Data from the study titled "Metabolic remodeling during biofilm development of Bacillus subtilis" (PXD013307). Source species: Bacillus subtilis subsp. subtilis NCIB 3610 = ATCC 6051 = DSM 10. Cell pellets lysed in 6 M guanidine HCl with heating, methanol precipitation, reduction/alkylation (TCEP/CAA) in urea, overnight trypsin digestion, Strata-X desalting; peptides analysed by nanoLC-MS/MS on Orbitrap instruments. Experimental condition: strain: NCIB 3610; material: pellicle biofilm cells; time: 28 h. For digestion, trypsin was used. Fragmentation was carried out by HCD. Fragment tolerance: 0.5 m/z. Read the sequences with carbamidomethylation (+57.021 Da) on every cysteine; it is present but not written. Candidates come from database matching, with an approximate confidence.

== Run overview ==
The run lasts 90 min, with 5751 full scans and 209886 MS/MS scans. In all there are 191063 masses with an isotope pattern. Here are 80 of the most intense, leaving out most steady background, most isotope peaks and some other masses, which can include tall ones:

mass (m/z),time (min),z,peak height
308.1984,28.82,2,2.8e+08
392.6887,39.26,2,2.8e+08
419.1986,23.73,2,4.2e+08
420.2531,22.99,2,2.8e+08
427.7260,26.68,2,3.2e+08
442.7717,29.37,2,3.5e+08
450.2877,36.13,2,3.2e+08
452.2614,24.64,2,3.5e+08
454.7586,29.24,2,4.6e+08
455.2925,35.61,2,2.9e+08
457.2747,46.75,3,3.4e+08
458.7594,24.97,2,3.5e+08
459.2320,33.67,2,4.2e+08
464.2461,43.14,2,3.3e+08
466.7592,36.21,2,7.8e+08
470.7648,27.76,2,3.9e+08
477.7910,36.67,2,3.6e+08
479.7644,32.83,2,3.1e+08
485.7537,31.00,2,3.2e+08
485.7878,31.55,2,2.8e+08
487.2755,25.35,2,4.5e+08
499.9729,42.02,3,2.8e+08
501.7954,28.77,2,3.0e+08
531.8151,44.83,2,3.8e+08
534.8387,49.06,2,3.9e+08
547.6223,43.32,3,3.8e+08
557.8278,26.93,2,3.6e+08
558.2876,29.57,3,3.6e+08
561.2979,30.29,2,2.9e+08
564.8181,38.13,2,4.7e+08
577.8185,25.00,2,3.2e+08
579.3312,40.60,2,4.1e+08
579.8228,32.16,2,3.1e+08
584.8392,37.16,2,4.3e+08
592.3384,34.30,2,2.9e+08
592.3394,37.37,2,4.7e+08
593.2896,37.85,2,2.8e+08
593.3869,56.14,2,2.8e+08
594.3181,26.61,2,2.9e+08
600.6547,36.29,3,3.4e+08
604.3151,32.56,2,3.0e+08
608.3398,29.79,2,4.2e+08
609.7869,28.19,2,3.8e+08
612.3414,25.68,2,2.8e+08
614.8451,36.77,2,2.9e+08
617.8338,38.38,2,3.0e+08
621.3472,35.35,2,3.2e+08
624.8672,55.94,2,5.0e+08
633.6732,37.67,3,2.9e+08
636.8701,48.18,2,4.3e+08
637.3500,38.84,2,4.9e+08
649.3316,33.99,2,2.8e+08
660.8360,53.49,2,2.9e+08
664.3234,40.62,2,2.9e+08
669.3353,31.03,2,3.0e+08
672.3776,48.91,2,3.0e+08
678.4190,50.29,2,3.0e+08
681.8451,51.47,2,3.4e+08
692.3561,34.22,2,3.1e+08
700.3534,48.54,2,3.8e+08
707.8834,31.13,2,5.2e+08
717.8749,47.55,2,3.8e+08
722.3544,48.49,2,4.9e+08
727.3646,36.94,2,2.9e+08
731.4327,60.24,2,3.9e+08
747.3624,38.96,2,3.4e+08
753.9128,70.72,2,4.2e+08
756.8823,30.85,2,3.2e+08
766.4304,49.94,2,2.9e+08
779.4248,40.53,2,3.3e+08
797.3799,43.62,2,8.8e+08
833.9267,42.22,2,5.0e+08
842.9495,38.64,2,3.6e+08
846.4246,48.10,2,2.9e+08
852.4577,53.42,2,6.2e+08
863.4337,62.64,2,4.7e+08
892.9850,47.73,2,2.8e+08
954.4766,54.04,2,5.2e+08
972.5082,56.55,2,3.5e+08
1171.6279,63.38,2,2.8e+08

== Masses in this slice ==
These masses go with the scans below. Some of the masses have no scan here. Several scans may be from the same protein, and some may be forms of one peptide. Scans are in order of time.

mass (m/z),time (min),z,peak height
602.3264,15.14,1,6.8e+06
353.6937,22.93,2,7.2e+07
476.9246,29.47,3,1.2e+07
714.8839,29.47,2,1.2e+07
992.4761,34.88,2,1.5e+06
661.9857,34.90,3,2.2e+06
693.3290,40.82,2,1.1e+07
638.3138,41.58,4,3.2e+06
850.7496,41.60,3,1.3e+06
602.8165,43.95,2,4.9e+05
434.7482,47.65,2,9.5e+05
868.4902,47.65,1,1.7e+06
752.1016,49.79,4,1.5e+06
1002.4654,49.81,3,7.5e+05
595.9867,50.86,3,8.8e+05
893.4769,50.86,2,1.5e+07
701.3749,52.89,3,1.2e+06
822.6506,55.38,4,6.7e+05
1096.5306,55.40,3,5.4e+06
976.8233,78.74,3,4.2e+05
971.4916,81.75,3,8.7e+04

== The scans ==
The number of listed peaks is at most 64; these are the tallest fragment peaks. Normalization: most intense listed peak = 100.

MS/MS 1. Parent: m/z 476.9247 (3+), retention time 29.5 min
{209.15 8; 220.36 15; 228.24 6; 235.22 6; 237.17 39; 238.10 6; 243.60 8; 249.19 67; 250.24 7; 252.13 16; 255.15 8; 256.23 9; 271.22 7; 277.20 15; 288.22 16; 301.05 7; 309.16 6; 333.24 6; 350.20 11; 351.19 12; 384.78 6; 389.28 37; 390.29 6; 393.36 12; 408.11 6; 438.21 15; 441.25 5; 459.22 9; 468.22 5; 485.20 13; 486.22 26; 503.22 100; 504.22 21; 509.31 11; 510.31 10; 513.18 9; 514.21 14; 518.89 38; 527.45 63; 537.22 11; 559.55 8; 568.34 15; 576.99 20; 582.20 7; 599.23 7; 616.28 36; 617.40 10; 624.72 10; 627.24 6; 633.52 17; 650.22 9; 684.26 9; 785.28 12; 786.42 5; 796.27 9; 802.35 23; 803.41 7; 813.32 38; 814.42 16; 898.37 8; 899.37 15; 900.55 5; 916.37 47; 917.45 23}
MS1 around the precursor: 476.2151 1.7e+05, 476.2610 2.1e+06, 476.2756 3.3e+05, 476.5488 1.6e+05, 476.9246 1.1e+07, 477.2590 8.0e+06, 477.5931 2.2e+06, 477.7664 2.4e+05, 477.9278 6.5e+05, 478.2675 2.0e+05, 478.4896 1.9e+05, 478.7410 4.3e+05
Suggested sequence: YLVHNGEINTLR
Reliability: 0.99
Protein: Glutamate synthase [NADPH] large chain (gltA, P39812)
Marked peaks: y2 = 288.22, y3 = 389.28, y4 = 503.22, y4 2+ = 252.13, y5 = 616.28, y7 = 802.35, y8 = 916.37, y8 2+ = 459.22, y9 2+ = 527.45, y10 2+ = 576.99, y11 2+ = 633.52, b2 = 277.20, b4 = 513.18, b5 = 627.24, b6 = 684.26, b7 = 813.32, y4-NH3 = 486.22, y8-NH3 = 899.37, a2 = 249.19, y4-H2O or a4 = 485.20, y8-H2O or a8 = 898.37, y3 isotope = 390.29, y4 isotope = 504.22, y5 isotope = 617.40, y7 isotope = 803.41, b7 isotope = 814.42, y8-NH3 isotope = 900.55, y8 isotope = 917.45

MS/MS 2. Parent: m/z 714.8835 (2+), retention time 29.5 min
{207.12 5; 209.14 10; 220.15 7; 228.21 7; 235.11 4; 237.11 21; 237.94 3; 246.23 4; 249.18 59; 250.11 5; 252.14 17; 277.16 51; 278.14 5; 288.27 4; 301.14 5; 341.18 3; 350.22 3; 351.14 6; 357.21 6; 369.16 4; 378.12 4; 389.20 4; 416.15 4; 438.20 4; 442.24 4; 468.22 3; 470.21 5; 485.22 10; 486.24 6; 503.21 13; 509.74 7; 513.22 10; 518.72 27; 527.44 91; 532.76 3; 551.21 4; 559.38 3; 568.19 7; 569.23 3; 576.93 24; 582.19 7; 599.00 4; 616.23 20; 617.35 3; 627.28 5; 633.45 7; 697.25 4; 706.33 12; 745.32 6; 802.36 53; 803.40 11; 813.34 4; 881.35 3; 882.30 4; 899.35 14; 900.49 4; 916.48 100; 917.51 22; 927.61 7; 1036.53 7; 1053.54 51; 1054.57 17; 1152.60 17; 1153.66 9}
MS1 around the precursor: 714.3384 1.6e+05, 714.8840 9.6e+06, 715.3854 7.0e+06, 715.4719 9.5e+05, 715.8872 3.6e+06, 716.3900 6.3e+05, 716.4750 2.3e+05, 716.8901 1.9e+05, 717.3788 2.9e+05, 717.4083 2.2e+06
Same neutral mass as scan 1, at another charge and at about the same time. Shared peaks include that scan's y3, y4, y5, y7, y8, y9 2+, y10 2+ and y11 2+.
Suggested sequence: YLVHNGEINTLR
Reliability: 0.99
Protein: Glutamate synthase [NADPH] large chain (gltA, P39812)
Marked peaks: y2 = 288.27, y3 = 389.20, y4 = 503.21, y5 = 616.23, y6 = 745.32, y7 = 802.36, y8 = 916.48, y9 = 1053.54, y9 2+ = 527.44, y10 = 1152.60, y10 2+ = 576.93, y11 2+ = 633.45, b2 = 277.16, b4 = 513.22, b5 = 627.28, b7 = 813.34, y8-NH3 = 899.35, y9-NH3 = 1036.53, a2 = 249.18, a4 or y4-H2O = 485.22, y5 isotope = 617.35, y7 isotope = 803.40, y8-NH3 isotope = 900.49, y8 isotope = 917.51, y9 isotope = 1054.57, y10 isotope = 1153.66

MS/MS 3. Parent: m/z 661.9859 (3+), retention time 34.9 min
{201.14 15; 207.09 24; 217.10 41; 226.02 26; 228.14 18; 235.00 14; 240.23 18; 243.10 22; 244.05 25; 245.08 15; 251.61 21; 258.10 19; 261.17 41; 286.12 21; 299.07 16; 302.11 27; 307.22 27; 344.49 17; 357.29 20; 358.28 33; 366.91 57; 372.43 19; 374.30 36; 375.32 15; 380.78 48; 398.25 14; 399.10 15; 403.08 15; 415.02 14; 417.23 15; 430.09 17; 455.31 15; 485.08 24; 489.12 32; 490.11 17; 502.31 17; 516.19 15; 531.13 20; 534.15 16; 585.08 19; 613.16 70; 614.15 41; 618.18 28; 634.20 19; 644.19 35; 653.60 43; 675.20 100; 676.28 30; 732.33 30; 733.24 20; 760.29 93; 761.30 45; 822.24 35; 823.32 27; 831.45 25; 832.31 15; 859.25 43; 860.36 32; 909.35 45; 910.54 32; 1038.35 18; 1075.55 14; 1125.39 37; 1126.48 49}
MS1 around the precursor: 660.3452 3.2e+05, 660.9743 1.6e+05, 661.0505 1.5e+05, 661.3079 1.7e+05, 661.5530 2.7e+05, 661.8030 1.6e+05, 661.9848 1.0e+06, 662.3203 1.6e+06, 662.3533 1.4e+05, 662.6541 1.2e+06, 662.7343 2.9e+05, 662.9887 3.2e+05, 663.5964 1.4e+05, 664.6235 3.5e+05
Suggested sequence: AREQQFVSESFGEDLNK
Reliability: 0.99
Protein: Glutamate synthase [NADPH] large chain (gltA, P39812)
Marked peaks: y2 = 261.17, y3 = 374.30, y4 = 489.12, y5 = 618.18, y6 = 675.20, y7 = 822.24, y8 = 909.35, y8 2+ = 455.31, y9 = 1038.35, y10 = 1125.39, b2 = 228.14, b4 = 485.08, b5 = 613.16, b5 2+ = 307.22, b6 = 760.29, b6 2+ = 380.78, b7 = 859.25, b7 2+ = 430.09, y2-NH3 = 244.05, b4 2+ or y2-H2O = 243.10, y6 isotope = 676.28, b6 isotope = 761.30, y8 isotope = 910.54

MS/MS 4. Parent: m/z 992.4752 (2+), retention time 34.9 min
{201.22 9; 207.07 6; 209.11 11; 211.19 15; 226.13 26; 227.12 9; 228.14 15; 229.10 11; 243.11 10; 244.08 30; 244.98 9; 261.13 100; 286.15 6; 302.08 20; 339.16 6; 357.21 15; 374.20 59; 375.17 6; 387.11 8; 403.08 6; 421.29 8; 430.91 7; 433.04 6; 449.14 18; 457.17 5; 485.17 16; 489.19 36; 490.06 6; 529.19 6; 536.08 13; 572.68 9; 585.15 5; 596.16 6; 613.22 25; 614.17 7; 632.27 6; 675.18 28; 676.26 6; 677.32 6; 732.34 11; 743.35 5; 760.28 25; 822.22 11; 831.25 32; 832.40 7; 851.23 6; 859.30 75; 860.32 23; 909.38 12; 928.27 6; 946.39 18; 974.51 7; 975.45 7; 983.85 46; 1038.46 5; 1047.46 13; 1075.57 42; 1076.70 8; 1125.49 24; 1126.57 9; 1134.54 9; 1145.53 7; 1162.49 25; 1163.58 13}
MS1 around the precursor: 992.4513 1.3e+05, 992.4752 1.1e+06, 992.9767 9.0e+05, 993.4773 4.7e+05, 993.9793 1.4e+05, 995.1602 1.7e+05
Same neutral mass as scan 3, in a different charge state and at about the same time. Shared peaks include that scan's y2, y3, y4, y6, y7, y8, y9 and y10.
Suggested sequence: AREQQFVSESFGEDLNK
Reliability: 0.99
Protein: Glutamate synthase [NADPH] large chain (gltA, P39812)
Marked peaks: y2 = 261.13, y3 = 374.20, y4 = 489.19, y6 = 675.18, y7 = 822.22, y8 = 909.38, y9 = 1038.46, y10 = 1125.49, b2 = 228.14, b3 = 357.21, b4 = 485.17, b5 = 613.22, b6 = 760.28, b7 = 859.30, b8 = 946.39, b9 = 1075.57, b10 = 1162.49, y2-H2O = 243.11, y2-NH3 = 244.08, b2-NH3 = 211.19, b3-H2O = 339.16, b5-NH3 = 596.16, b6-NH3 = 743.35, b10-NH3 = 1145.53, a4 = 457.17, a6 = 732.34, a9 = 1047.46, y3 isotope = 375.17, y4 isotope = 490.06, b5 isotope = 614.17, y6 isotope = 676.26, b7 isotope = 860.32, b9 isotope = 1076.70, y10 isotope = 1126.57, b10 isotope = 1163.58

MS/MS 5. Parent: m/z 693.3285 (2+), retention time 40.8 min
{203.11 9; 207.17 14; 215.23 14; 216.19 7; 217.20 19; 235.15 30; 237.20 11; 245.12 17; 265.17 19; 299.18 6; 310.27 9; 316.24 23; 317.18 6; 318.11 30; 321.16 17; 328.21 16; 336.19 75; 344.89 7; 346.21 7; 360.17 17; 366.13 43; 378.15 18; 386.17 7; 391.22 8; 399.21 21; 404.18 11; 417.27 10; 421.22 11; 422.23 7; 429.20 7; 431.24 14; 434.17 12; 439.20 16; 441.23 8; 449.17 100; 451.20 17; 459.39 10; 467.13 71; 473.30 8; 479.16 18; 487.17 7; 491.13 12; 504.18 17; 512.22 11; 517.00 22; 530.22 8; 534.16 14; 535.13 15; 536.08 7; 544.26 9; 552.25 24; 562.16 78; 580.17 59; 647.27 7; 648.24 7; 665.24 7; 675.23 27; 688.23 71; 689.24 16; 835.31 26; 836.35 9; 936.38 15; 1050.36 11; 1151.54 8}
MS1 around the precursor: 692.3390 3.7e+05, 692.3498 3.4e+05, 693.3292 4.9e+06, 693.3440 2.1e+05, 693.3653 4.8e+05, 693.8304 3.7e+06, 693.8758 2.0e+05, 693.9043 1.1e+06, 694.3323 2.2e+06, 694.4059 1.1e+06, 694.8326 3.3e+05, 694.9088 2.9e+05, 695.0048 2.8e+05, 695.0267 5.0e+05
Suggested sequence: FSTNTFPTWER
Reliability: 0.99
Protein: Glutamate synthase [NADPH] large chain (gltA, P39812)
Marked peaks: y5 = 688.23, y5 2+ = 344.89, y6 = 835.31, y7 = 936.38, y8 = 1050.36, y9 = 1151.54, b2 = 235.15, b3 = 336.19, y3-NH3 = 473.30, b2-H2O = 217.20, b3-H2O = 318.11, b5-NH3 = 534.16, a2 = 207.17, y5 isotope = 689.24, y6 isotope = 836.35

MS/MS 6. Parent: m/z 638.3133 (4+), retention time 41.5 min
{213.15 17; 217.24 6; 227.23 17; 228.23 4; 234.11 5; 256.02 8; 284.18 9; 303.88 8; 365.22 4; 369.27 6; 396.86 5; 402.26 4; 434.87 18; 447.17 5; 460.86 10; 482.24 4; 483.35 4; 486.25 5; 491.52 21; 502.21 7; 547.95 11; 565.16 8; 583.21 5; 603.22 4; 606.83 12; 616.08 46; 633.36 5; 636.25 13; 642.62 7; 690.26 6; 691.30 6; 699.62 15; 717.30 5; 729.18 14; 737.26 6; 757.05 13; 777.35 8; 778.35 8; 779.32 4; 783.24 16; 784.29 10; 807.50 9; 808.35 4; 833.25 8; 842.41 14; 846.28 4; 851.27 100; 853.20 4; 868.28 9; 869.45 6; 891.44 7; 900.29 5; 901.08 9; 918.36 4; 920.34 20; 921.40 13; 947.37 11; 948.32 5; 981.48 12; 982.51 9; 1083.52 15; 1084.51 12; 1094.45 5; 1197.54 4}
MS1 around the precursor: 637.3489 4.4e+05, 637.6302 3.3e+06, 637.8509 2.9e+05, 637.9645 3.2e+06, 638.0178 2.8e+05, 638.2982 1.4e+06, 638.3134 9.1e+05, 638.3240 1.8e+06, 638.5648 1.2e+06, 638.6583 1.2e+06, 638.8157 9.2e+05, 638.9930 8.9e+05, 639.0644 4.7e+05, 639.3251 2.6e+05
Suggested sequence: KPAHTAMMLIPEPWTENTHMSK
Reliability: 0.99
Protein: Glutamate synthase [NADPH] large chain (gltA, P39812)
Marked peaks: y2 = 234.11, y3 = 365.22, y4 = 502.21, y5 = 603.22, y6 = 717.30, y7 = 846.28, y8 = 947.37, y10 2+ = 616.08, y12 2+ = 729.18, y14 2+ = 842.41, b6 2+ = 303.88, b7 = 737.26, b7 2+ = 369.27, b8 = 868.28, b8 2+ = 434.87, b9 = 981.48, b9 2+ = 491.52, b10 = 1094.45, b10 2+ = 547.95, b15 2+ = 853.20, b8-NH3 = 851.27, b8 isotope = 869.45, y8 isotope = 948.32, b9 isotope = 982.51

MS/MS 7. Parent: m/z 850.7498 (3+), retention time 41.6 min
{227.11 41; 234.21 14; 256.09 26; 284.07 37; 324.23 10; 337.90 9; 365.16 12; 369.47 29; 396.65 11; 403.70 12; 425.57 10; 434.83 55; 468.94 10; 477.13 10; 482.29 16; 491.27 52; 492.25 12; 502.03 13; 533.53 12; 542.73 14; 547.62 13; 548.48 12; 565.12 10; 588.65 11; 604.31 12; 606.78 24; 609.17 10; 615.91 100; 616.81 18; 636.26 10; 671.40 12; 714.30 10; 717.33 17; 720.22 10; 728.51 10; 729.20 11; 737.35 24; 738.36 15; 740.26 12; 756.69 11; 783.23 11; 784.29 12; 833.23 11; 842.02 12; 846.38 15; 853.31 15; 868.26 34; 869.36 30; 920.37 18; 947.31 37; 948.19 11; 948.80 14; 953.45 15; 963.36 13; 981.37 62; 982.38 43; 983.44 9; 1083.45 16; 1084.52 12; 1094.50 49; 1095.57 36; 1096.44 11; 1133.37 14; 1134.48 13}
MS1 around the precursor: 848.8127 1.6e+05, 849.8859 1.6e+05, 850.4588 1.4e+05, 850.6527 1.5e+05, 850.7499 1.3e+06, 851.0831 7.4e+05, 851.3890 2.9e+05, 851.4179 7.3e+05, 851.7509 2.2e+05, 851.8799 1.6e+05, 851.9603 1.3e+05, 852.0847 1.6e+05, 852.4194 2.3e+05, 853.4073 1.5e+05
The same neutral mass as scan 6, at another charge and at about the same time. Shared peaks include scan 6's y2, y3, y4, y6, y7, y8, y10 2+ and y14 2+.
Suggested sequence: KPAHTAMMLIPEPWTENTHMSK
Reliability: 0.99
Protein: Glutamate synthase [NADPH] large chain (gltA, P39812)
Marked peaks: y2 = 234.21, y3 = 365.16, y4 = 502.03, y6 = 717.33, y7 = 846.38, y8 = 947.31, y9 = 1133.37, y10 2+ = 615.91, y14 2+ = 842.02, b7 = 737.35, b7 2+ = 369.47, b8 = 868.26, b8 2+ = 434.83, b9 = 981.37, b9 2+ = 491.27, b10 = 1094.50, b9-H2O = 963.36, b7 isotope = 738.36, y8 isotope = 948.19, b9 isotope = 982.38, b10 isotope = 1095.57

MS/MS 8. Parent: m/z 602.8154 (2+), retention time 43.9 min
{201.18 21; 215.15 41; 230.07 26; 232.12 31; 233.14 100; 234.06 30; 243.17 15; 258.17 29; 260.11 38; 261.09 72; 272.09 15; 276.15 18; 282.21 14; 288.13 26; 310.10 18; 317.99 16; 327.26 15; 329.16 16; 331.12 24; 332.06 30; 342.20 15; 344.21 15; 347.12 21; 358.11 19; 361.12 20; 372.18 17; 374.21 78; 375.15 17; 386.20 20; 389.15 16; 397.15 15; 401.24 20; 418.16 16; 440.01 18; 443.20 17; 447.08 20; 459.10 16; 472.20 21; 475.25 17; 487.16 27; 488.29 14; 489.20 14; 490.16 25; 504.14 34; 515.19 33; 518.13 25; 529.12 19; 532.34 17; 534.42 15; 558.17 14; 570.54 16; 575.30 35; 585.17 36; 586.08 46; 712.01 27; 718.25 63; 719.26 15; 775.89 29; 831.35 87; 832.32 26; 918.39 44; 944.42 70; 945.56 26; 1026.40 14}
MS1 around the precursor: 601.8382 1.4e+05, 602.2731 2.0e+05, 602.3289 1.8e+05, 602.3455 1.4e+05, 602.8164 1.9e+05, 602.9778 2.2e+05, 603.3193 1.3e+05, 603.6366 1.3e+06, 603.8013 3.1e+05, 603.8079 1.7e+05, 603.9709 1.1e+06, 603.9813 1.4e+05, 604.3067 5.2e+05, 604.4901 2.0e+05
Suggested sequence: M[Oxidation]LLIDLEEGR
Reliability: 0.99
Protein: Glutamate synthase [NADPH] large chain (gltA, P39812)
Marked peaks: y2 = 232.12, y3 = 361.12, y4 = 490.16, y6 = 718.25, y7 = 831.35, y8 = 944.42, b2 = 261.09, b3 = 374.21, b4 = 487.16, a2 = 233.14, b3 isotope = 375.15, y6 isotope = 719.26, y7 isotope = 832.32, y8 isotope = 945.56

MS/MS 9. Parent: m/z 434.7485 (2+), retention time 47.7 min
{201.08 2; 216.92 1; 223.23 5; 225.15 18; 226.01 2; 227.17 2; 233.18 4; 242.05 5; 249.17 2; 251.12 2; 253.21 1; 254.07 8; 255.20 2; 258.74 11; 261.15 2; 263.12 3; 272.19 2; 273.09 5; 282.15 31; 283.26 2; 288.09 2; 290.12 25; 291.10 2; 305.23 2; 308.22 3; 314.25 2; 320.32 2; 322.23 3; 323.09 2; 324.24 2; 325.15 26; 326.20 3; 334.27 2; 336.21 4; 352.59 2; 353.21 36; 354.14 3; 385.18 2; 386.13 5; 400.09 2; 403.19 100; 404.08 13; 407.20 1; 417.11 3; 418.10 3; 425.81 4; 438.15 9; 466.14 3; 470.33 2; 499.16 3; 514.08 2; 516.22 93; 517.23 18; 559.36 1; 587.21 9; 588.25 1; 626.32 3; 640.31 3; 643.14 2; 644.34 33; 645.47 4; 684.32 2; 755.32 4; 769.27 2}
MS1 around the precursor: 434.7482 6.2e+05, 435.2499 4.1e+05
Suggested sequence: [Gln->pyro-Glu]-QIGAILDR
Reliability: 0.99
Protein: Glutamate synthase [NADPH] large chain (gltA, P39812)
Marked peaks: y2 = 290.12, y3 = 403.19, y4 = 516.22, y4 2+ = 258.74, y5 = 587.21, y6 = 644.34, b2 = 225.15, b3 = 282.15, b4 = 353.21, b5 = 466.14, y2-NH3 = 273.09, y3-NH3 = 386.13, y4-NH3 = 499.16, y6-H2O = 626.32, b4-NH3 = 336.21, a3 = 254.07, a4 = 325.15, a5 = 438.15, b4 isotope = 354.14, y3 isotope = 404.08, y4 isotope = 517.23, y5 isotope = 588.25, y6 isotope = 645.47

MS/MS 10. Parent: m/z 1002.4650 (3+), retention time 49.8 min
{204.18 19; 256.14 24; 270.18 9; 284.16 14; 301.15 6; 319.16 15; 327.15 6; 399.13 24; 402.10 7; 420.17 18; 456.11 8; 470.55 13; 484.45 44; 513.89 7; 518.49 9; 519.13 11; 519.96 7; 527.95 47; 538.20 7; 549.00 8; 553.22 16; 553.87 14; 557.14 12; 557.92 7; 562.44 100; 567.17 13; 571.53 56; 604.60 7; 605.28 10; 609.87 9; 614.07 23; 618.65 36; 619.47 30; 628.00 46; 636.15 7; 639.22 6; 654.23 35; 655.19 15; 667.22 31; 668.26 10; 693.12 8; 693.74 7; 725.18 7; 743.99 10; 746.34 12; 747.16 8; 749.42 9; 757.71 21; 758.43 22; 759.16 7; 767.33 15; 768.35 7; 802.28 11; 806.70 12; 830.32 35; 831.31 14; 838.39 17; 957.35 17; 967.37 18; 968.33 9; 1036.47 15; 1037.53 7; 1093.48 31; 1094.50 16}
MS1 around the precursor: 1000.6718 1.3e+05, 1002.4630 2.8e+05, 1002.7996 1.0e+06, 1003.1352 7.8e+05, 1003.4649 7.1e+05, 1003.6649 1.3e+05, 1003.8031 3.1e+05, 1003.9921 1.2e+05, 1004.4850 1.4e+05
Suggested sequence: RAFYEYHSSLMEPWDGPTAISFTDGK
Reliability: 0.99
Protein: Glutamate synthase [NADPH] large chain (gltA, P39812)
Marked peaks: y2 = 204.18, y3 = 319.16, y4 = 420.17, y5 = 567.17, y5 2+ = 284.16, y6 = 654.23, y7 = 767.33, y8 = 838.39, y10 = 1036.47, y11 = 1093.48, y14 2+ = 746.34, b4 = 538.20, b5 = 667.22, b6 = 830.32, b7 = 967.37, b7 2+ = 484.45, b8 2+ = 527.95, b9 2+ = 571.53, b10 2+ = 628.00, b12 2+ = 757.71, b13 2+ = 806.70, b15 2+ = 957.35, y3-H2O = 301.15, y4-H2O = 402.10, y6-H2O = 636.15, y6 isotope = 655.19, b5 isotope = 668.26, y7 isotope = 768.35, b6 isotope = 831.31, b7 isotope = 968.33, y10 isotope = 1037.53, y11 isotope = 1094.50

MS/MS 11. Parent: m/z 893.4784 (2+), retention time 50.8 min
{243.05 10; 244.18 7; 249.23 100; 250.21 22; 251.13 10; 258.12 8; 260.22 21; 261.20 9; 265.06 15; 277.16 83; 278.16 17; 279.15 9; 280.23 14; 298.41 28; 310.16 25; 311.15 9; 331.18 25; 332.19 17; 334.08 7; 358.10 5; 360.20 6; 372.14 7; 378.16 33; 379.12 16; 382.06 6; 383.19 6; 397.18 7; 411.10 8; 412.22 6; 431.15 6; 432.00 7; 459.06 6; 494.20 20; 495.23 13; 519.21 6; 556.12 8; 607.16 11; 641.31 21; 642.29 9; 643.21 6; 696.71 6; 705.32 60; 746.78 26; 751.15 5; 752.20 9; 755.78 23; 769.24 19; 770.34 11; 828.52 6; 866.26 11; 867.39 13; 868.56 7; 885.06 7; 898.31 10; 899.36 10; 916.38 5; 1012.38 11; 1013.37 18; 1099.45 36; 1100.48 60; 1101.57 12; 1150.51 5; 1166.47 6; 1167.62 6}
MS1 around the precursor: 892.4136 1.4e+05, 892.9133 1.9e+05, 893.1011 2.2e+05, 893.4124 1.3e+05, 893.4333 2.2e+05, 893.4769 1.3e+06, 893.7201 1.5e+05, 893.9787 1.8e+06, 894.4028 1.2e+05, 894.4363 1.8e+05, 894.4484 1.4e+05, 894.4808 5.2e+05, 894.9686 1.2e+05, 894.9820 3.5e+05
Suggested sequence: LYTPVLSNEQFYALK
Reliability: 0.99
Protein: Glutamate synthase [NADPH] large chain (gltA, P39812)
Marked peaks: y2 = 260.22, y3 = 331.18, y4 = 494.20, y5 = 641.31, y6 = 769.24, y7 = 898.31, y8 = 1012.38, y9 = 1099.45, y12 2+ = 705.32, b2 = 277.16, b3 = 378.16, y2-NH3 = 243.05, b3-H2O = 360.20, a2 = 249.23, y5 isotope = 642.29, y6 isotope = 770.34

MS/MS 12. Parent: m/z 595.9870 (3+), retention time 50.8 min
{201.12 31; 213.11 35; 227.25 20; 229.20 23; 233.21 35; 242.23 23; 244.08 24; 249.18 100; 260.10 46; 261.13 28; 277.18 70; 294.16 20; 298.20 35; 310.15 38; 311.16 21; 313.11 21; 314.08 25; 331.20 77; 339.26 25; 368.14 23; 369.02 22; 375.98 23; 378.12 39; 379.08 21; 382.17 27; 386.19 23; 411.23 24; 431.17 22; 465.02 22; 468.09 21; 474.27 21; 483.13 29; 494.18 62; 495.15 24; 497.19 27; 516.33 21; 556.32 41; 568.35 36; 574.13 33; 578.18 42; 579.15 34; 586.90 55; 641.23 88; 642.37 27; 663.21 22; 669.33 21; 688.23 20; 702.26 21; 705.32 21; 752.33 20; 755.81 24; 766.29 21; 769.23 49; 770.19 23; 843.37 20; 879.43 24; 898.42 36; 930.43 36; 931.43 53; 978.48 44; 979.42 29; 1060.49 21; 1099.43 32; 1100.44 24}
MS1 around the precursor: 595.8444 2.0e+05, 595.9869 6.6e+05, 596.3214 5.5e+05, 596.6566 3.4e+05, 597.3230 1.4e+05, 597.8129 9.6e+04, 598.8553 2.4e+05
The same neutral mass as scan 11, at another charge and at about the same time. Recurring here: scan 11's y2, y3, y4, y5, y6, y7, y9 and y12 2+.
Suggested sequence: LYTPVLSNEQFYALK
Reliability: 0.99
Protein: Glutamate synthase [NADPH] large chain (gltA, P39812)
Marked peaks: y2 = 260.10, y3 = 331.20, y4 = 494.18, y5 = 641.23, y6 = 769.23, y7 = 898.42, y9 = 1099.43, y12 2+ = 705.32, y13 2+ = 755.81, b2 = 277.18, b3 = 378.12, b5 = 574.13, y3-H2O = 313.11, y3-NH3 = 314.08, y6-NH3 = 752.33, b6-H2O = 669.33, a2 = 249.18, y4 isotope = 495.15, y5 isotope = 642.37, y6 isotope = 770.19, y9 isotope = 1100.44

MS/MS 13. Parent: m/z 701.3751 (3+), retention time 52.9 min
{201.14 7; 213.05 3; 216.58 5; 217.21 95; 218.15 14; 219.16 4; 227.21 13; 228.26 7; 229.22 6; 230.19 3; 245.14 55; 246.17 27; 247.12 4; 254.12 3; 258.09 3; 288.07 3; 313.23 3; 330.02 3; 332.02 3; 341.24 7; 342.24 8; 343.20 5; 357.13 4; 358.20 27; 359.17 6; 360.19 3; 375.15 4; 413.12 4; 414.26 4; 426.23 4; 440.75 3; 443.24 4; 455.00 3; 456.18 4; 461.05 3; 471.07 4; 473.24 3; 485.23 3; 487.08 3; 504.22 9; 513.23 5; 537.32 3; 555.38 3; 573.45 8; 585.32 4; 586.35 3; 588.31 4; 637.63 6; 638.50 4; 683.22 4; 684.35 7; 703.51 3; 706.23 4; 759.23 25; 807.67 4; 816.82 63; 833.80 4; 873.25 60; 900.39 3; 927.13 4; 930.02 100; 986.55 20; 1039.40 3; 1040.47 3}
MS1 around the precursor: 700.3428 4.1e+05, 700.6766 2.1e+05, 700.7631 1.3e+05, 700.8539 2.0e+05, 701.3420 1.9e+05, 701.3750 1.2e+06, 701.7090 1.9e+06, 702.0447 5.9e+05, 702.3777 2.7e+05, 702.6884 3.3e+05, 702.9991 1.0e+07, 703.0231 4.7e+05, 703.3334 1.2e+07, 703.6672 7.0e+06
Suggested sequence: MLLIDLEEGRIISDEEVK
Reliability: 0.99
Protein: Glutamate synthase [NADPH] large chain (gltA, P39812)
Marked peaks: y3 = 375.15, y4 = 504.22, y6 = 706.23, y10 2+ = 573.45, y13 2+ = 759.23, y14 2+ = 816.82, y15 2+ = 873.25, b2 = 245.14, b3 = 358.20, b2-H2O = 227.21, a2 = 217.21, b3 isotope = 359.17

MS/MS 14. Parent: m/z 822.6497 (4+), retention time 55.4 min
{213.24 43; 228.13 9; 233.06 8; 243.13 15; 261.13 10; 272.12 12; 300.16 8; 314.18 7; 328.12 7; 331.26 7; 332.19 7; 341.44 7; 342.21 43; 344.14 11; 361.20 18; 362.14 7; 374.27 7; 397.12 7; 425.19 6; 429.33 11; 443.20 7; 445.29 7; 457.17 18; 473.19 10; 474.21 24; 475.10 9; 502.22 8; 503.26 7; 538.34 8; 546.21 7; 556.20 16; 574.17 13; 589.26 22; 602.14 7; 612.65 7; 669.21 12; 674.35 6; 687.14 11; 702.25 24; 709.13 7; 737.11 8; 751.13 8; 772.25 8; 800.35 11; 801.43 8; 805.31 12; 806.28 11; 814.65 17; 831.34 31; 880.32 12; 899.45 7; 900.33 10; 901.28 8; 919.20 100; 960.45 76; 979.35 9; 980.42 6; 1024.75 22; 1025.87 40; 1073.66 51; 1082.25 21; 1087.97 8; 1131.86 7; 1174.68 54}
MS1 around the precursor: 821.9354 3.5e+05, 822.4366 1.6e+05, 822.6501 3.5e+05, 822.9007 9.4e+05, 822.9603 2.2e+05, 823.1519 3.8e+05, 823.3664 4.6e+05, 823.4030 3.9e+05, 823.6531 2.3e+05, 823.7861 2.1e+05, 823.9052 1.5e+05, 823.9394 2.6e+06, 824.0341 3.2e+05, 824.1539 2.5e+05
Suggested sequence: WLEEELVQVNPDPESREEEQFSDLLTR
Reliability: 0.90
Protein: Glutamate synthase [NADPH] large chain (gltA, P39812)
Marked peaks: y4 = 502.22, y8 = 979.35, y13 2+ = 805.31, y17 2+ = 1024.75, b2 = 300.16, b3 = 429.33, b5 = 687.14, b6 = 800.35, b7 = 899.45, b17 2+ = 1025.87, a2 = 272.12, y8 isotope = 980.42

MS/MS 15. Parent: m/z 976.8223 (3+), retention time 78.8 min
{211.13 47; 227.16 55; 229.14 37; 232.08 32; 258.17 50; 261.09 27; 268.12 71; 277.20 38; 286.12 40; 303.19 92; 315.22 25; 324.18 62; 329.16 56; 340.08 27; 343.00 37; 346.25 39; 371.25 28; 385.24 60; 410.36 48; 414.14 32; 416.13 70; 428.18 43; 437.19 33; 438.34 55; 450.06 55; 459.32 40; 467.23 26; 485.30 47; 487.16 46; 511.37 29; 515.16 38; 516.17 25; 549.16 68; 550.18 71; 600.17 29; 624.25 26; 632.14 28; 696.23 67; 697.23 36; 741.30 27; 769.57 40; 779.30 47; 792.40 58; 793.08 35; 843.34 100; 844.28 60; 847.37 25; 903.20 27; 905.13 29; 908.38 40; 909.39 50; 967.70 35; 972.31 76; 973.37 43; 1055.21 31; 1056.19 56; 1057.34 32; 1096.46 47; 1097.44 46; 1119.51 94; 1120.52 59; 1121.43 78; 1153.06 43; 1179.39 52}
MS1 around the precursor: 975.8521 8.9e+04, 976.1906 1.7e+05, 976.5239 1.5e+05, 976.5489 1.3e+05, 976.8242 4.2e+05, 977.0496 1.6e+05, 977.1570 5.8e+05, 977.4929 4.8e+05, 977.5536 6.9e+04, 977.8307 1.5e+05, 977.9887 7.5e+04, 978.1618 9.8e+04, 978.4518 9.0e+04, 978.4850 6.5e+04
Suggested sequence: ILPILNADGSDSSILDNAFEFFVM[Oxidation]AGR
Reliability: 0.99
Protein: Glutamate synthase [NADPH] large chain (gltA, P39812)
Marked peaks: y2 = 232.08, y3 = 303.19, y4 = 450.06, y5 = 549.16, y6 = 696.23, y7 = 843.34, y8 = 972.31, y9 = 1119.51, b2 = 227.16, b3 = 324.18, b4 = 437.19, b5 = 550.18, b18 2+ = 905.13, y6 isotope = 697.23, y7 isotope = 844.28, y8 isotope = 973.37, y9 isotope = 1120.52

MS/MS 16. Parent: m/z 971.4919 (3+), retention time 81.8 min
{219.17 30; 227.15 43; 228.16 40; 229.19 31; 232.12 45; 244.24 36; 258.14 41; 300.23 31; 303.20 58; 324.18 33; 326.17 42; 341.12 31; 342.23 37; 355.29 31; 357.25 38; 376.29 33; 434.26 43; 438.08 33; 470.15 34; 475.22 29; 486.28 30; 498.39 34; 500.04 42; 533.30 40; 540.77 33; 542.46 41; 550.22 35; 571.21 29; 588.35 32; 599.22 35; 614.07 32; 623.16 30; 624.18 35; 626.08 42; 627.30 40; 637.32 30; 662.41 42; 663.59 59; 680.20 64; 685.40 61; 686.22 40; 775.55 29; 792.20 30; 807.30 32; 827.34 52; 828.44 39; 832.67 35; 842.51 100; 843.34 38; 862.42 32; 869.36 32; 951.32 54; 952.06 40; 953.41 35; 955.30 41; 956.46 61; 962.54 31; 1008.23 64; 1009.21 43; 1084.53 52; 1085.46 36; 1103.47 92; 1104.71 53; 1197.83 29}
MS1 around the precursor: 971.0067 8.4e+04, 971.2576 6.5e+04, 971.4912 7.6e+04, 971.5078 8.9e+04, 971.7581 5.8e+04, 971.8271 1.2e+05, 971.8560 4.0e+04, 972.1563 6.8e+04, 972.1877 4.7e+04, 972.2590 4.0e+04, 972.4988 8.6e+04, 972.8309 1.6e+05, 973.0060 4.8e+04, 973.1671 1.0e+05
Relative to scan 15, this peptide measures about 15.99 Da lighter. Recurring here: scan 15's b2, b3, y2 and y3. Moved by the same mass: scan 15's y4 to 434.26, y5 to 533.30, y6 to 680.20, y7 to 827.34, y8 to 956.46.
Suggested sequence: ILPILNADGSDSSILDNAFEFFVMAGR
Reliability: 0.90
Protein: Glutamate synthase [NADPH] large chain (gltA, P39812)
Marked peaks: y2 = 232.12, y3 = 303.20, y4 = 434.26, y5 = 533.30, y6 = 680.20, y7 = 827.34, y8 = 956.46, y9 = 1103.47, b2 = 227.15, b3 = 324.18

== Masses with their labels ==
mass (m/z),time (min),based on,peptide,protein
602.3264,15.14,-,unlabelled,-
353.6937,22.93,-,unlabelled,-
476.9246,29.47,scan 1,YLVHNGEINTLR,gltA
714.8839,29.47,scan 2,YLVHNGEINTLR,gltA
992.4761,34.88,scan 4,AREQQFVSESFGEDLNK,gltA
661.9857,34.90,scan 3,AREQQFVSESFGEDLNK,gltA
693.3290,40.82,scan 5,FSTNTFPTWER,gltA
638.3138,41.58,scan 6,KPAHTAMMLIPEPWTENTHMSK,gltA
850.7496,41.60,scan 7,KPAHTAMMLIPEPWTENTHMSK,gltA
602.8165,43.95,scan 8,M[Oxidation]LLIDLEEGR,gltA
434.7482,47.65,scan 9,[Gln->pyro-Glu]-QIGAILDR,gltA
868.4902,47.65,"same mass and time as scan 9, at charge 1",[Gln->pyro-Glu]-QIGAILDR,gltA
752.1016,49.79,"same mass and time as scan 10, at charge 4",RAFYEYHSSLMEPWDGPTAISFTDGK,gltA
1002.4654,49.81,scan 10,RAFYEYHSSLMEPWDGPTAISFTDGK,gltA
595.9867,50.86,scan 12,LYTPVLSNEQFYALK,gltA
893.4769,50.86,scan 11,LYTPVLSNEQFYALK,gltA
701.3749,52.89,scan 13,MLLIDLEEGRIISDEEVK,gltA
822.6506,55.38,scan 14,WLEEELVQVNPDPESREEEQFSDLLTR,gltA
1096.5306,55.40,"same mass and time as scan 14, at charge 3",WLEEELVQVNPDPESREEEQFSDLLTR,gltA
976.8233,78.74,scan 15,ILPILNADGSDSSILDNAFEFFVM[Oxidation]AGR,gltA
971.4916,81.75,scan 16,ILPILNADGSDSSILDNAFEFFVMAGR,gltA

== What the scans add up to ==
- Scans 1, 2, 3, 4, 5, 6, 7, 8, 9, 10, 11, 12, 13, 14, 15 and 16: 11 peptides of Glutamate synthase [NADPH] large chain (gltA, P39812). These scans cover residues 230-240, 246-257, 265-330, 333-366, 409-426, 438-464 and 559-573 of its 1520 residues.